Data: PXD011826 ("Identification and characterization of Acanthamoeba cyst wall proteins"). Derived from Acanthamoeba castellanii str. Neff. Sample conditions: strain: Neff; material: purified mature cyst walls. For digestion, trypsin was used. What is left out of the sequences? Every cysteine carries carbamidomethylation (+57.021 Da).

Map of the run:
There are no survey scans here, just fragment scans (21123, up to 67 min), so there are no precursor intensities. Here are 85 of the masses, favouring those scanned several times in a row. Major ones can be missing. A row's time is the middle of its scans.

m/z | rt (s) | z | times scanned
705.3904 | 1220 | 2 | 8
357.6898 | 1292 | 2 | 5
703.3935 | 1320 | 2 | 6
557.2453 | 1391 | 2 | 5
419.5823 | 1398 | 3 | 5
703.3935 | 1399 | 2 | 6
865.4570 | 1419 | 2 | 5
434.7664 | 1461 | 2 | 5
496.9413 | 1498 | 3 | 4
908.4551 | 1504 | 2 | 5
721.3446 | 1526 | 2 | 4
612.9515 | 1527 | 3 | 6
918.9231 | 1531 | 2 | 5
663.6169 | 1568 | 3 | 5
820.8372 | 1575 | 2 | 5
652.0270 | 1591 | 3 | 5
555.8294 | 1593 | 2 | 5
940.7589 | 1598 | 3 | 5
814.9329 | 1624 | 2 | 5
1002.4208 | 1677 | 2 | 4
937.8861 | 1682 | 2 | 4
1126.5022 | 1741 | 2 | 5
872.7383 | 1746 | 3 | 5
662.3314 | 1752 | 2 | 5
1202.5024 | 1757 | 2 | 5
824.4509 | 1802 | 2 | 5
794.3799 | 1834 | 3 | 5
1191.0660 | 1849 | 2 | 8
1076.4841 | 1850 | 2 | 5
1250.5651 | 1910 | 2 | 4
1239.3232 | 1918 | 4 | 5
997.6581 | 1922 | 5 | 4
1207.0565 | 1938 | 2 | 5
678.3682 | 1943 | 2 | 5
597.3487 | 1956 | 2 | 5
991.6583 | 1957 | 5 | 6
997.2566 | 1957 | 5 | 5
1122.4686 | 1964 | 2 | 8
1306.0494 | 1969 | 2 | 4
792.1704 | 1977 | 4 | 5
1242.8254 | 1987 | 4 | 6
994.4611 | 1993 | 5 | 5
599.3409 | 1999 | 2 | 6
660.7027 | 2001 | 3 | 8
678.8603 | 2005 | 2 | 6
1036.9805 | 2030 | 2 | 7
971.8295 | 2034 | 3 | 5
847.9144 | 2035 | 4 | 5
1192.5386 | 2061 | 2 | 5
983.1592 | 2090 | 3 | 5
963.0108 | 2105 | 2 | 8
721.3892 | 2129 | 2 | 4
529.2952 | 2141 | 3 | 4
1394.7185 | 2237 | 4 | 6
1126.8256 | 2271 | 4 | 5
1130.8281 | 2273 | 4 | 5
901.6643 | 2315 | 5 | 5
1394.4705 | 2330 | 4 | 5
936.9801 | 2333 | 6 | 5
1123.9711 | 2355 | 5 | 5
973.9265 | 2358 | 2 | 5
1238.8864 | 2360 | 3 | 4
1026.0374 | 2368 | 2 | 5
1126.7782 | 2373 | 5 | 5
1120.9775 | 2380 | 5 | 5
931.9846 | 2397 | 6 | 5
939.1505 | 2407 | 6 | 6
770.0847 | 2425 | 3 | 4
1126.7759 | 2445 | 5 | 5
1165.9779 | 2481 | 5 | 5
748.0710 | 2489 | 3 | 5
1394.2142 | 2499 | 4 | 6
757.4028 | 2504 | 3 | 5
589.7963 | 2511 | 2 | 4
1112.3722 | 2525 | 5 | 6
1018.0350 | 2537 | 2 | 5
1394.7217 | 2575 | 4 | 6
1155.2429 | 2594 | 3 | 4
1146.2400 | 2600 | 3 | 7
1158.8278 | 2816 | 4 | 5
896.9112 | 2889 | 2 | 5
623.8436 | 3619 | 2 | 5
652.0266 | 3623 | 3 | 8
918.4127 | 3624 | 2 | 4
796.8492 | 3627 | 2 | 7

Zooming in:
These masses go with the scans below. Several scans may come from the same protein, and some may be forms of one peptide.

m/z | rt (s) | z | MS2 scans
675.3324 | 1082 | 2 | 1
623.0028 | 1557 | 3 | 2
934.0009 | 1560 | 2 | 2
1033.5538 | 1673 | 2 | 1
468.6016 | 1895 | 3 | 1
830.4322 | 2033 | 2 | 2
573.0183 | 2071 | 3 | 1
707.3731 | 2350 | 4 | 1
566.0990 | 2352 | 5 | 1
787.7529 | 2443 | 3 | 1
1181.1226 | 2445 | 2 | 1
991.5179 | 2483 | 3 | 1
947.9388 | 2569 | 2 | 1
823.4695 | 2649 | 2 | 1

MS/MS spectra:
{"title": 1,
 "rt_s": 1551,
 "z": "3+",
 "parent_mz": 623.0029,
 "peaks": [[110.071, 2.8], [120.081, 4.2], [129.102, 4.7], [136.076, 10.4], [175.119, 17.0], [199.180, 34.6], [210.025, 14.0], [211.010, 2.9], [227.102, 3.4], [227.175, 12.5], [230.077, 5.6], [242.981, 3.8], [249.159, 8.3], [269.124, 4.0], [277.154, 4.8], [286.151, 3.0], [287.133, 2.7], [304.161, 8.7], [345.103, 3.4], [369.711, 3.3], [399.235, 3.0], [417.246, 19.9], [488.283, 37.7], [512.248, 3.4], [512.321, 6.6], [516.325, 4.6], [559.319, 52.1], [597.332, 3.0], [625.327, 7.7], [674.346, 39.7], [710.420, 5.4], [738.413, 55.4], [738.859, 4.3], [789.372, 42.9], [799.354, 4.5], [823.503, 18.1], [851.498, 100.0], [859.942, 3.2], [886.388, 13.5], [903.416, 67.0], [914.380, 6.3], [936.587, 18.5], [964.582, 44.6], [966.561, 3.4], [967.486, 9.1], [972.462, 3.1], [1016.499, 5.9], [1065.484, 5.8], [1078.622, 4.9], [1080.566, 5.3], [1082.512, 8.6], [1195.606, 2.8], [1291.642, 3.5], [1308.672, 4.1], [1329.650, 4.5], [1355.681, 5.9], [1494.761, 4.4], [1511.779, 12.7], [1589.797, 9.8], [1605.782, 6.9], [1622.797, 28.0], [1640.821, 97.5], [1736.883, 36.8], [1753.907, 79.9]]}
Marked peaks: 175.12: y1, 304.16: y2, 417.25: y3, 488.28: y4, 559.32: y5, 674.35: y6, 789.37: y7, 903.42: y8, 1016.50: y9, 1355.68: y12, 1511.78: y13, 1640.82: y14, 1753.91: y15, 227.18: b2, 512.32: b4, 738.41: b6, 369.71: b6++, 851.50: b7, 964.58: b8, 1078.62: b9, 597.33: b10++, 1308.67: b11, 286.15: y2-H2O, 287.13: y2-NH3, 399.24: y3-H2O, 886.39: y8-NH3, 1494.76: y13-NH3, 1736.88: y15-NH3, 1291.64: b11-NH3, 199.18: a2, 710.42: a6, 823.50: a7, 936.59: a8, 227.10: int PE, 230.08: int ND, 345.10: int NDD, 512.25: int ERPE
Peptide: ILERPELLNDDAAIER 0.75

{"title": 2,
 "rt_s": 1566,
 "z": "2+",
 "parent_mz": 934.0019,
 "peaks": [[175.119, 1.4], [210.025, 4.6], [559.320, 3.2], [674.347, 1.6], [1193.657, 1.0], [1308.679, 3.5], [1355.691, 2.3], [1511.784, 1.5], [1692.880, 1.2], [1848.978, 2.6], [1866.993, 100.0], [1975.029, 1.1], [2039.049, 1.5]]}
Marked peaks: 175.12: y1, 559.32: y5, 674.35: y6, 1355.69: y12, 1511.78: y13, 1193.66: b10, 1308.68: b11, 1692.88: b15, 1866.99: p
Peptide: ILERPELLNDDAAIER 0.40

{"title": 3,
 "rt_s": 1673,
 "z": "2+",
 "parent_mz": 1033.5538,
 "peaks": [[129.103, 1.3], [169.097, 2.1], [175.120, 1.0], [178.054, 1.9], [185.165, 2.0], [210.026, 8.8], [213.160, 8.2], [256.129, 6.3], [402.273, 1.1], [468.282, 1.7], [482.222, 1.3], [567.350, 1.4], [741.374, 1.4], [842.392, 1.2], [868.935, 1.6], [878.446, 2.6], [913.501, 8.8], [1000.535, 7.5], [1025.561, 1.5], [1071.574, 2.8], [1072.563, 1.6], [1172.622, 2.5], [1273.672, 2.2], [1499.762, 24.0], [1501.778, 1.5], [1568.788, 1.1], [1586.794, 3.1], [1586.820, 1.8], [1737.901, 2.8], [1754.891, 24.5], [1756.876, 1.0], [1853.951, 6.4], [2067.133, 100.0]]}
Marked peaks: 402.27: y4, 913.50: y9, 1000.54: y10, 1071.57: y11, 1172.62: y12, 1273.67: y13, 1499.76: y15, 1586.79: y16, 1754.89: y18, 1853.95: y19, 213.16: b2, 567.35: b6, 129.10: y1-H2O, 741.37: y15-H2O++, 1568.79: y16-H2O, 868.94: y18-H2O++, 185.17: a2, 169.10: int PA, 256.13: int PAS
Peptide: IVVPASPETTASPAEVDAALK 0.99

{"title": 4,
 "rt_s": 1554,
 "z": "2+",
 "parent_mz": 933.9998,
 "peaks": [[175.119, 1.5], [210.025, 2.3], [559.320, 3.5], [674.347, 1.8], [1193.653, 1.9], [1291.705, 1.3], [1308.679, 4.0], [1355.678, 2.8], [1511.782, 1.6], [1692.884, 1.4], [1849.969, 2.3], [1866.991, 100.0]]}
Marked peaks: 175.12: y1, 559.32: y5, 674.35: y6, 1355.68: y12, 1511.78: y13, 1193.65: b10, 1308.68: b11, 1692.88: b15, 1866.99: p
Peptide: ILERPELLNDDAAIER 0.40

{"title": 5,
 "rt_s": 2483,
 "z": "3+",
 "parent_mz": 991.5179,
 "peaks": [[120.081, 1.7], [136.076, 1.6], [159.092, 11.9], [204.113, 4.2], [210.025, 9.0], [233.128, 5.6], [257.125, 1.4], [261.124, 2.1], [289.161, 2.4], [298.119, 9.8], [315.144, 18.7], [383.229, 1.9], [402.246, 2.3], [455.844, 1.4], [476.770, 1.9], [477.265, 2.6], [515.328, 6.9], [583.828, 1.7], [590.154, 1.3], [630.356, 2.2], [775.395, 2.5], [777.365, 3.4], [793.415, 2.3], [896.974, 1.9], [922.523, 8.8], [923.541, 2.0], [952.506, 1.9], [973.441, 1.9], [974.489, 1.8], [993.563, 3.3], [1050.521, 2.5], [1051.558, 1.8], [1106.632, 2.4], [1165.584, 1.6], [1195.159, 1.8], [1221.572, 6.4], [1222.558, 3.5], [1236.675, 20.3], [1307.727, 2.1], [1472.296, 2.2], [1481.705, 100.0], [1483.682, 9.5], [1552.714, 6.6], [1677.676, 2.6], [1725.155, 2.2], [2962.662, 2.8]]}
Marked peaks: 289.16: y2, 402.25: y3, 515.33: y4, 630.36: y5, 793.42: y6, 1050.52: y8, 1221.57: y10, 1481.71: y12, 1552.71: y13, 315.14: b2, 1236.68: b12, 1307.73: b13, 298.12: b2-NH3, 233.13: int PY-CO, 257.13: int NAA, 261.12: int PY, 383.23: int PALT, 136.08: Imm-Y, 159.09: Imm-W
Peptide: WQPALTLAAVNAALAPYGNEQYDLLNR 0.90

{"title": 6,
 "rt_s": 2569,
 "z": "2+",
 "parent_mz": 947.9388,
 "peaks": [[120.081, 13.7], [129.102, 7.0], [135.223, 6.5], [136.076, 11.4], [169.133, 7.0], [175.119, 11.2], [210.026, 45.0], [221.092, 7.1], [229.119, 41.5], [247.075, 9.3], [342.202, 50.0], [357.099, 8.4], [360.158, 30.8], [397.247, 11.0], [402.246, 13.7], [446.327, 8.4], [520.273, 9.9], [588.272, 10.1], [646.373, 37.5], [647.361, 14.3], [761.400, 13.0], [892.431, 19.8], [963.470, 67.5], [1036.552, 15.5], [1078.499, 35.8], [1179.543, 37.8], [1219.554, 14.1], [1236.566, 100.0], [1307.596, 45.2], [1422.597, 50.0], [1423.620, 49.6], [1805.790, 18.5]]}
Marked peaks: 175.12: y1, 402.25: y3, 646.37: y5, 761.40: y6, 892.43: y7, 963.47: y8, 1078.50: y9, 1179.54: y10, 1236.57: y11, 1307.60: y12, 229.12: b2, 342.20: b3, 588.27: b5, 1219.55: y11-NH3, 247.08: int MD, 360.16: int DLM
Peptide: IDLMDAGTDAMDMLLNR 0.99

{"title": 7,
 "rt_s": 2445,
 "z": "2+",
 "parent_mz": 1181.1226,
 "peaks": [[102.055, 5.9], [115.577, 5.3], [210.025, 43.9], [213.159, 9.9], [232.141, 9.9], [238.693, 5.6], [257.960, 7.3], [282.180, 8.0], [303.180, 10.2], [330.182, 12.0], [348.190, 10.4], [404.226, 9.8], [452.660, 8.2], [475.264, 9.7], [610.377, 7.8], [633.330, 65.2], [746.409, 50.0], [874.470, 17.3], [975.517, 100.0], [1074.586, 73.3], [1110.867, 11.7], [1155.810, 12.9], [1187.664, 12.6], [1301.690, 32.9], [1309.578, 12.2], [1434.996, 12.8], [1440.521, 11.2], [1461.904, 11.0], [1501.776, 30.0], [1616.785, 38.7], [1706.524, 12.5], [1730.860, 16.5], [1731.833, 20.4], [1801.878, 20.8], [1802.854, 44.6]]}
Marked peaks: 232.14: y2, 303.18: y3, 404.23: y4, 475.26: y5, 633.33: y7, 746.41: y8, 874.47: y9, 975.52: y10, 1074.59: y11, 1187.66: y12, 1501.78: y15, 1730.86: y17, 1801.88: y18, 213.16: b2, 282.18: b3-H2O, 330.18: int LSF-H2O, 348.19: int LSF, 102.06: Imm-E
Peptide: VLSFLANDAENIVTQLGTATAGR 0.99

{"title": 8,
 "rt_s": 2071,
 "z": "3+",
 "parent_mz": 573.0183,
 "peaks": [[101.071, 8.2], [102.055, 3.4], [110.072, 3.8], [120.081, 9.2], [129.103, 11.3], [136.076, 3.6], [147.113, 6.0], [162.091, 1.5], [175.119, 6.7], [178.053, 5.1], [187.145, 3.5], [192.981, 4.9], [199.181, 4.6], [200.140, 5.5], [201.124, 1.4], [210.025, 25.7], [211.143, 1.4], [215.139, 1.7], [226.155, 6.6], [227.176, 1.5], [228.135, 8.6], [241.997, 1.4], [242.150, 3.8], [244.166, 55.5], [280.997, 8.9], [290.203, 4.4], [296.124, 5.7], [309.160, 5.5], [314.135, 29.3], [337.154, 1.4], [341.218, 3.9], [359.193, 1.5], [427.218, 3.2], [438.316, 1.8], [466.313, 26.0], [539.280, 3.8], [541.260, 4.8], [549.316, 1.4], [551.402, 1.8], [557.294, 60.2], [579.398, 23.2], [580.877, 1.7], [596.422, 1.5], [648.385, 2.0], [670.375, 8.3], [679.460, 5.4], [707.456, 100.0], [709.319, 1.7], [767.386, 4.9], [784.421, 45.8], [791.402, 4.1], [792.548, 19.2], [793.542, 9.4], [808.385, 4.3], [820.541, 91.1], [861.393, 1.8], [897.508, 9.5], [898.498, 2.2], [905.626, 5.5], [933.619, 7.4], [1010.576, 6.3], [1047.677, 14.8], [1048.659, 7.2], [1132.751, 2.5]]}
Marked peaks: 147.11: y1, 244.17: y2, 359.19: y3, 557.29: y5, 670.38: y6, 784.42: y7, 897.51: y8, 466.31: b4, 579.40: b5, 290.20: b5++, 707.46: b6, 820.54: b7, 933.62: b8, 1047.68: b9, 580.88: b10++, 129.10: y1-H2O, 226.16: y2-H2O, 539.28: y5-H2O, 767.39: y7-NH3, 175.12: b3-H2O++, 438.32: a4, 551.40: a5, 679.46: a6, 792.55: a7, 905.63: a8, 199.18: int LI-CO, 200.14: int IN-CO, 211.14: int PL, 227.18: int LI, 228.14: int IN, 242.15: int LQ, 296.12: int PTD-H2O, 314.14: int PTD, 341.22: int VLQ, 427.22: int LPTD, 101.07: Imm-Q
Peptide: RPLVLQLINLPTDPK 0.99

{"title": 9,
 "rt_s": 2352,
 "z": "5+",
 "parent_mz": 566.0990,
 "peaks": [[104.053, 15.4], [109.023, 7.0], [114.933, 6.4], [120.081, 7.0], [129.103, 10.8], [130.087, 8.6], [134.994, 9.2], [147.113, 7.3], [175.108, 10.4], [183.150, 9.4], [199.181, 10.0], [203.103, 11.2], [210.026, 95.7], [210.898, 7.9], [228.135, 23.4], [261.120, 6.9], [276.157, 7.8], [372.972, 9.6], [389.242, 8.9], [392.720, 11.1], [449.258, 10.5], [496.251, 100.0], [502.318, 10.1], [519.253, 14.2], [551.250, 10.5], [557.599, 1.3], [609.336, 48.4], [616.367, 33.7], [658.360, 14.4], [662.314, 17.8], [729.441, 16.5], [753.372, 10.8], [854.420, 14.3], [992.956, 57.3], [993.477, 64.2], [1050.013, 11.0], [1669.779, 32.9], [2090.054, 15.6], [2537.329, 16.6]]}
Marked peaks: 147.11: y1, 276.16: y2, 389.24: y3, 502.32: y4, 616.37: y5, 729.44: y6, 519.25: b13+++, 1669.78: b14, 992.96: b17++, 662.31: b17+++, 129.10: y1-H2O, 130.09: y1-NH3
Peptide: RKEPSDVLNEYSHNISDLLNLLEK 0.90

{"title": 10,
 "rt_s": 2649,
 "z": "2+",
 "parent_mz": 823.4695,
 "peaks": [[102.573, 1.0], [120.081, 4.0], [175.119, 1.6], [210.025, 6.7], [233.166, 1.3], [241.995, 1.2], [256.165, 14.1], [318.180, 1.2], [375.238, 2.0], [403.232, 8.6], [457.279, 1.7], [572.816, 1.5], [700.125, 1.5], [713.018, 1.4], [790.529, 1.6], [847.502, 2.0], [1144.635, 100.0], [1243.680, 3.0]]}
Marked peaks: 175.12: y1, 847.50: y7, 1144.64: y10, 572.82: y10++, 256.17: b3, 403.23: b4, 375.24: a4, 457.28: int LFVP, 120.08: Imm-F
Peptide: AALFVPEAAFELLVR 0.90

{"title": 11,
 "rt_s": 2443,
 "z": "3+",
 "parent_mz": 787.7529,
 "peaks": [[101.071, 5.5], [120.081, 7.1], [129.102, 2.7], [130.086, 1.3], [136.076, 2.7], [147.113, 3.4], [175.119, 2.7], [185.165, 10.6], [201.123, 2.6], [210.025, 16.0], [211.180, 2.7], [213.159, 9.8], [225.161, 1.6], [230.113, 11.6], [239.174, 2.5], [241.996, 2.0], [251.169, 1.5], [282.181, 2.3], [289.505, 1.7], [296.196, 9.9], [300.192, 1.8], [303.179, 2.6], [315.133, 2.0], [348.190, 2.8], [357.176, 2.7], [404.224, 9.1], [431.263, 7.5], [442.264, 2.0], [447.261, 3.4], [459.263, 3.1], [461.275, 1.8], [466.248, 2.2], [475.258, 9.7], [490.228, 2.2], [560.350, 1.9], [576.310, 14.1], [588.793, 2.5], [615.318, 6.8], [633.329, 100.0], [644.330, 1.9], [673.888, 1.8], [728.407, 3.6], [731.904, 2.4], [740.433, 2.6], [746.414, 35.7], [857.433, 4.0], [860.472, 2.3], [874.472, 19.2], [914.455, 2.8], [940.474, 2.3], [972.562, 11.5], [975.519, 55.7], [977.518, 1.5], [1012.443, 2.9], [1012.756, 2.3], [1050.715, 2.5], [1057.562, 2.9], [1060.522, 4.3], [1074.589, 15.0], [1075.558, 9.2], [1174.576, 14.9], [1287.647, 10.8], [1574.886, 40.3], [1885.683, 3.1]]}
The same neutral mass as scan 7, in a different charge state and at about the same time. Shared peaks include that scan's y3, y4, y5, y7, y8, y9, y10 and y11.
Marked peaks: 175.12: y1, 303.18: y3, 404.22: y4, 475.26: y5, 576.31: y6, 633.33: y7, 746.41: y8, 874.47: y9, 975.52: y10, 1074.59: y11, 213.16: b2, 300.19: b3, 447.26: b4, 560.35: b5, 1060.52: b10, 1174.58: b11, 1287.65: b12, 615.32: y7-H2O, 857.43: y9-NH3, 1057.56: y11-NH3, 282.18: b3-H2O, 728.41: b7-NH3, 914.46: b9-NH3, 185.17: a2, 201.12: int LS, 230.11: int TQ, 348.19: int LSF, 357.18: int ENI, 442.26: int IVTQ, 461.28: int LSFL, 101.07: Imm-Q, 120.08: Imm-F
Peptide: VLSFLANDAENIVTQLGTATAGR 0.99

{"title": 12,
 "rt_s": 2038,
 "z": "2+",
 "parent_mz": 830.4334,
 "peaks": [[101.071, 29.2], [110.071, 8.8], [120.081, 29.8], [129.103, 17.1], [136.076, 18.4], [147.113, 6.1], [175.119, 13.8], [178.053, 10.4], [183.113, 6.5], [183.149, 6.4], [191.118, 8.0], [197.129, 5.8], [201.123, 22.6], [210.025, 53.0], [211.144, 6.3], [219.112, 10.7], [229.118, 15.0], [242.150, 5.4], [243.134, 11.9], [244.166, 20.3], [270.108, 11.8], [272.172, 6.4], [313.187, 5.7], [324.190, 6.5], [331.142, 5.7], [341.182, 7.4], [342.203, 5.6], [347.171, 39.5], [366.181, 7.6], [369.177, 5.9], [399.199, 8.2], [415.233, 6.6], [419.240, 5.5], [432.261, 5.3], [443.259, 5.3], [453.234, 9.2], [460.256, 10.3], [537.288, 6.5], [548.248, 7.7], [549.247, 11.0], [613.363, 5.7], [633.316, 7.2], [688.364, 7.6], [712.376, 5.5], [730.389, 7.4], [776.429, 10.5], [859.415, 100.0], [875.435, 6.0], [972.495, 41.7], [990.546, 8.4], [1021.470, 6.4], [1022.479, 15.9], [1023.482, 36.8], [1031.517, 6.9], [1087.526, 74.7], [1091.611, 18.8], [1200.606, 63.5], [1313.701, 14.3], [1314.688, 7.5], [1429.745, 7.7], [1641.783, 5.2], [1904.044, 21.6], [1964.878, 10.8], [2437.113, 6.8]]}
Marked peaks: 175.12: y1, 633.32: y5, 859.42: y7, 972.50: y8, 1087.53: y9, 1200.61: y10, 1313.70: y11, 219.11: b2, 347.17: b3, 460.26: b4, 688.36: b6, 712.38: y12-H2O++, 191.12: a2, 432.26: a4, 183.15: int LP-CO, 201.12: int LD-CO, 211.14: int LP, 229.12: int LD, 242.15: int QL, 243.13: int EL, 313.19: int AQL, 342.20: int LLD, 101.07: Imm-Q, 120.08: Imm-F
Peptide: FAQLLDLPESELER 0.99

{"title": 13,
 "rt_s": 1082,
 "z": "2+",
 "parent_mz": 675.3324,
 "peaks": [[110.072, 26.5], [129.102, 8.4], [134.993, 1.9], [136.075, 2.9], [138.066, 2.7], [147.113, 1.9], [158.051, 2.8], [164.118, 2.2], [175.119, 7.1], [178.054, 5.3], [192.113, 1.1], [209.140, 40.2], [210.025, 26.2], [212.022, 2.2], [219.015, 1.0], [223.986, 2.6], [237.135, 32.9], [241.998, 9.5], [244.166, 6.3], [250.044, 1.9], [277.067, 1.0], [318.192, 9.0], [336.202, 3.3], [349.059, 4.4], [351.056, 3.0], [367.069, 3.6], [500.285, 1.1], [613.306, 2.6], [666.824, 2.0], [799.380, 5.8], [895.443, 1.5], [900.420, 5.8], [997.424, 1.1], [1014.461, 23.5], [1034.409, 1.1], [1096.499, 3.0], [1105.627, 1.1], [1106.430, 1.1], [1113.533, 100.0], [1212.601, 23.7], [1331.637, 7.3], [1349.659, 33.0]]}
Marked peaks: 175.12: y1, 613.31: y4, 799.38: y6, 900.42: y7, 1014.46: y8, 1113.53: y9, 1212.60: y10, 237.14: b2, 336.20: b3, 1096.50: y9-NH3, 318.19: b3-H2O, 209.14: a2, 666.82: p-NH3++, 1349.66: p, 110.07: Imm-H, 136.08: Imm-Y
Peptide: HVVNTGEQFYR 0.99

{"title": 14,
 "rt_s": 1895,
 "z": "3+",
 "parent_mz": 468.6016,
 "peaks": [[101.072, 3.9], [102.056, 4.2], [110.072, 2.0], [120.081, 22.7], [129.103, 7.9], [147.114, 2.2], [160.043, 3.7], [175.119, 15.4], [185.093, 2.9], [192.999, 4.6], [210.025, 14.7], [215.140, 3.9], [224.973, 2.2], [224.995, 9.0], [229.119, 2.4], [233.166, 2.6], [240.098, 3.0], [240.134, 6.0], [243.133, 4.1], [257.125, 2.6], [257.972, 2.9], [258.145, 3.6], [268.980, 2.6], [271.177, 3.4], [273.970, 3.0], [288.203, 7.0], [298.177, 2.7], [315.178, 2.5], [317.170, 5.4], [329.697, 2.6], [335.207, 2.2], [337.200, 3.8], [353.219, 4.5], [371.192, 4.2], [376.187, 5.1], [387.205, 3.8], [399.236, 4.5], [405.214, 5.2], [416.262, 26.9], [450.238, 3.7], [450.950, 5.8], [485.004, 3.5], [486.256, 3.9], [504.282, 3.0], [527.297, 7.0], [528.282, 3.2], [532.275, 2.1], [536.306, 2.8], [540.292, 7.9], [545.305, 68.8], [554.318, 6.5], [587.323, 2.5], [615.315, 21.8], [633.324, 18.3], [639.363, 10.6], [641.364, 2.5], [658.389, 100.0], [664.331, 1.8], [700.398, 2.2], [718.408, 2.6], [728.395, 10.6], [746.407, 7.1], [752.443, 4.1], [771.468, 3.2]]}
Marked peaks: 175.12: y1, 288.20: y2, 416.26: y3, 545.31: y4, 658.39: y5, 329.70: y5++, 771.47: y6, 258.15: b2, 486.26: b4, 633.32: b5, 746.41: b6, 271.18: y2-NH3, 399.24: y3-NH3, 527.30: y4-H2O, 528.28: y4-NH3, 641.36: y5-NH3, 240.13: b2-H2O, 353.22: b3-H2O, 615.32: b5-H2O, 728.40: b6-H2O, 102.06: a1, 215.14: int LE-CO, 229.12: int LD, 243.13: int LE, 371.19: int LEQ, 376.19: int LDF, 504.28: int KLDF, 101.07: Imm-Q, 120.08: Imm-F
Peptide: EKLDFILEQIR 0.99
Probably mixed in: SPLVFAFR (2+, m/z 468.77): 185.09: b2, 298.18: b3, 540.29: y4, 639.36: y5, 752.44: y6

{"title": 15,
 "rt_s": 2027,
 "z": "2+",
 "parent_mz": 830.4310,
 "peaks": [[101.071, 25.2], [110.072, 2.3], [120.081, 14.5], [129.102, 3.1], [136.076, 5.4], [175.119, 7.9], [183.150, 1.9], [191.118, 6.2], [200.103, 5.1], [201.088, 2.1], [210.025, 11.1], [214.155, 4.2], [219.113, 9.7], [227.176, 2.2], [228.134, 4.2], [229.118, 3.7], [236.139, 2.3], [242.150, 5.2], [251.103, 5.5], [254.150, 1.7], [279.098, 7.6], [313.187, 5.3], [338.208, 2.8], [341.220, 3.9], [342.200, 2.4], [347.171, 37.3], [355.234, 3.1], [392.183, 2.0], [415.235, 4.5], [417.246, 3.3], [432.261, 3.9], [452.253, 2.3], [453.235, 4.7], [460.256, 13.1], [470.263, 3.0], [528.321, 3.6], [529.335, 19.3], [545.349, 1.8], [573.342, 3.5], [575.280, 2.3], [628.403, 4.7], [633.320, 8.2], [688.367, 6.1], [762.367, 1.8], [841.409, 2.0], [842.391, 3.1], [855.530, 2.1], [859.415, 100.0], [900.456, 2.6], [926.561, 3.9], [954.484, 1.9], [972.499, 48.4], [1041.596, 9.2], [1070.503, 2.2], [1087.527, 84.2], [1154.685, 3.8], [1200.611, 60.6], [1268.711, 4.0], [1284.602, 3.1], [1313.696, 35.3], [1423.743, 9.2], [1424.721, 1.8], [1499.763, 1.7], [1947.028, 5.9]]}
Same precursor as scan 12 and at about the same time. Recurring here: that scan's b6, y1, y5, y7, y8, y9, y10 and y11.
Marked peaks: 175.12: y1, 417.25: y3, 633.32: y5, 762.37: y6, 859.42: y7, 972.50: y8, 1087.53: y9, 1200.61: y10, 1313.70: y11, 219.11: b2, 347.17: b3, 460.26: b4, 573.34: b5, 688.37: b6, 841.41: y7-H2O, 842.39: y7-NH3, 954.48: y8-H2O, 1070.50: y9-NH3, 1423.74: y12-H2O, 1424.72: y12-NH3, 191.12: a2, 432.26: a4, 200.10: int AQ, 214.16: int QL-CO, 227.18: int LL, 229.12: int LD, 242.15: int QL, 313.19: int AQL, 342.20: int LLD, 355.23: int QLL, 470.26: int QLLD, 101.07: Imm-Q, 120.08: Imm-F
Peptide: FAQLLDLPESELER 0.99

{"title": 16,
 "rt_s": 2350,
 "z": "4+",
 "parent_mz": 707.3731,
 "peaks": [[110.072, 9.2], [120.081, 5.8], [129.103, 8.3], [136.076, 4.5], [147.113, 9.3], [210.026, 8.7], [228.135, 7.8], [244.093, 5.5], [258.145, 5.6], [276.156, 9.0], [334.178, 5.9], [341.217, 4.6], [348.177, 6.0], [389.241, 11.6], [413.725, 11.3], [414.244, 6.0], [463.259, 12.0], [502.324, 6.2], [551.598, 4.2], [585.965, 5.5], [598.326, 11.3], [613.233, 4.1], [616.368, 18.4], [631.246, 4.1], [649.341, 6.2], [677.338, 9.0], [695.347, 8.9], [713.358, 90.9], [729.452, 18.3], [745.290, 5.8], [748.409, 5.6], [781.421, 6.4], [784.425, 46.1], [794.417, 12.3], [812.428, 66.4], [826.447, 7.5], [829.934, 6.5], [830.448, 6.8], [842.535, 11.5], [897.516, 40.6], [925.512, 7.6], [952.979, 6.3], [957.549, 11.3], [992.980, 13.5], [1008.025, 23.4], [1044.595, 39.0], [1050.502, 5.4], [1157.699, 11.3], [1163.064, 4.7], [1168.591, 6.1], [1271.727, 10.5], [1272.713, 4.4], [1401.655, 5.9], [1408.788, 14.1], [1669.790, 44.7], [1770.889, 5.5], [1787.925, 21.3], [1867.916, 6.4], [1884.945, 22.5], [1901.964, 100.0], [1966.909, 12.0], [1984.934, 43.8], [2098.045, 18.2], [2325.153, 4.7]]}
Same neutral mass as scan 9, at another charge and at about the same time. Shared peaks include that scan's b14, y1, y2, y3, y4, y5 and y6.
Marked peaks: 147.11: y1, 276.16: y2, 389.24: y3, 502.32: y4, 616.37: y5, 729.45: y6, 842.54: y7, 957.55: y8, 1044.60: y9, 1271.73: y11, 1408.79: y12, 748.41: y13++, 829.93: y14++, 1787.93: y15, 1901.96: y16, 1008.03: y17++, 414.24: b3, 598.33: b5, 713.36: b6, 812.43: b7, 925.51: b8, 463.26: b8++, 1168.59: b10, 1669.79: b14, 1984.93: b17, 992.98: b17++, 2098.05: b18, 2325.15: b20, 1163.06: b20++, 129.10: y1-H2O, 258.15: y2-H2O, 1770.89: y15-NH3, 1884.95: y16-NH3, 695.35: b6-H2O, 348.18: b6-H2O++, 794.42: b7-H2O, 1401.66: b12-NH3, 1966.91: b17-H2O, 897.52: a8, 228.14: int LN, 244.09: int NE, 341.22: int LLN, 110.07: Imm-H, 136.08: Imm-Y
Peptide: RKEPSDVLNEYSHNISDLLNLLEK 0.99

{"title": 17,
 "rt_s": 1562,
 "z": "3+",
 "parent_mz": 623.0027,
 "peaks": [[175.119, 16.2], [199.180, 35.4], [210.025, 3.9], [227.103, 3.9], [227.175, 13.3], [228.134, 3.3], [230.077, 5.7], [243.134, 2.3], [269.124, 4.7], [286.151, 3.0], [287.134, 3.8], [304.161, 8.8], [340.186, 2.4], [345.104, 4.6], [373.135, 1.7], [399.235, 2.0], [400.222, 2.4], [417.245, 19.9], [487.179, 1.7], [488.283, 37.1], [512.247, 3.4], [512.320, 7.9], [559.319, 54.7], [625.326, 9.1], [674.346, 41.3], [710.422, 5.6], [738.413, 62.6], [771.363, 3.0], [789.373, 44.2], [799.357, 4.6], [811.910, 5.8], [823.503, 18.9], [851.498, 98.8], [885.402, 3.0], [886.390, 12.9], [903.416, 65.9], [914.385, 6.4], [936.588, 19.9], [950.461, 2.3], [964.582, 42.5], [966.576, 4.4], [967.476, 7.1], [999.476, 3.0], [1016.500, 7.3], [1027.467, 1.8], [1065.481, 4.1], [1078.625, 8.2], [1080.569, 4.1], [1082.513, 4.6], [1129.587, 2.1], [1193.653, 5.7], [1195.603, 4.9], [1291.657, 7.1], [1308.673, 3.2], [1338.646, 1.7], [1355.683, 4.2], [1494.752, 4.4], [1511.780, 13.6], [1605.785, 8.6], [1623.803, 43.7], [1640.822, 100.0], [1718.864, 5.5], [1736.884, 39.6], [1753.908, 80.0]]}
Marked peaks: 175.12: y1, 304.16: y2, 417.25: y3, 488.28: y4, 559.32: y5, 674.35: y6, 789.37: y7, 903.42: y8, 1016.50: y9, 1129.59: y10, 1355.68: y12, 1511.78: y13, 1640.82: y14, 1753.91: y15, 227.18: b2, 512.32: b4, 738.41: b6, 851.50: b7, 964.58: b8, 1078.63: b9, 1193.65: b10, 1308.67: b11, 286.15: y2-H2O, 287.13: y2-NH3, 399.24: y3-H2O, 400.22: y3-NH3, 771.36: y7-H2O, 885.40: y8-H2O, 886.39: y8-NH3, 999.48: y9-NH3, 1338.65: y12-NH3, 1494.75: y13-NH3, 1623.80: y14-NH3, 811.91: y14-H2O++, 1736.88: y15-NH3, 1291.66: b11-NH3, 199.18: a2, 710.42: a6, 823.50: a7, 936.59: a8, 227.10: int PE, 228.13: int LN, 230.08: int ND, 243.13: int LE, 340.19: int PEL, 345.10: int NDD, 373.14: int DDAA, 512.25: int ERPE
Peptide: ILERPELLNDDAAIER 0.75

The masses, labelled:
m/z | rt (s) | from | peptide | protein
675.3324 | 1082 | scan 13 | HVVNTGEQFYR | AMPbinding enzyme domain containing protein (L8H2D5)
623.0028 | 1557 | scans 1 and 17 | ILERPELLNDDAAIER (uncertain) | -
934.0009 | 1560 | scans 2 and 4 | ILERPELLNDDAAIER (only a guess) | -
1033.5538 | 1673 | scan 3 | IVVPASPETTASPAEVDAALK | AMPbinding enzyme domain containing protein (L8H2D5)
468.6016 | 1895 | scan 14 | EKLDFILEQIR | Dynamin domain containing protein (L8HLM2)
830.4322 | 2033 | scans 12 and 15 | FAQLLDLPESELER | Dynamin domain containing protein (L8HLM2)
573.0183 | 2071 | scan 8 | RPLVLQLINLPTDPK | Dynamin domain containing protein (L8HLM2)
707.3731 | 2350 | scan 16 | RKEPSDVLNEYSHNISDLLNLLEK | Dynamin domain containing protein (L8HLM2)
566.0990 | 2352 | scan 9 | RKEPSDVLNEYSHNISDLLNLLEK | Dynamin domain containing protein (L8HLM2)
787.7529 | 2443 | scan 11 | VLSFLANDAENIVTQLGTATAGR | AMPbinding enzyme domain containing protein (L8H2D5)
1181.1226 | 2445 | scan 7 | VLSFLANDAENIVTQLGTATAGR | AMPbinding enzyme domain containing protein (L8H2D5)
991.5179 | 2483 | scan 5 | WQPALTLAAVNAALAPYGNEQYDLLNR | Dynamin domain containing protein (L8HLM2)
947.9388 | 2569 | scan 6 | IDLMDAGTDAMDMLLNR | Dynamin domain containing protein (L8HLM2)
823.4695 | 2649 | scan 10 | AALFVPEAAFELLVR | Dynamin domain containing protein (L8HLM2)

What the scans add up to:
- Scans 3, 7, 11 and 13: 3 peptides of AMPbinding enzyme domain containing protein (ACA1_232650, L8H2D5). These scans cover residues 101-144 and 192-202 of its 469 residues.
- Scans 5, 6, 8, 9, 10, 12, 14, 15 and 16: 7 peptides of Dynamin domain containing protein (ACA1_296890, L8HLM2). These scans cover residues 182-192, 264-290, 370-383, 410-433, 539-553, 696-712 and 889-903 of its 1263 residues.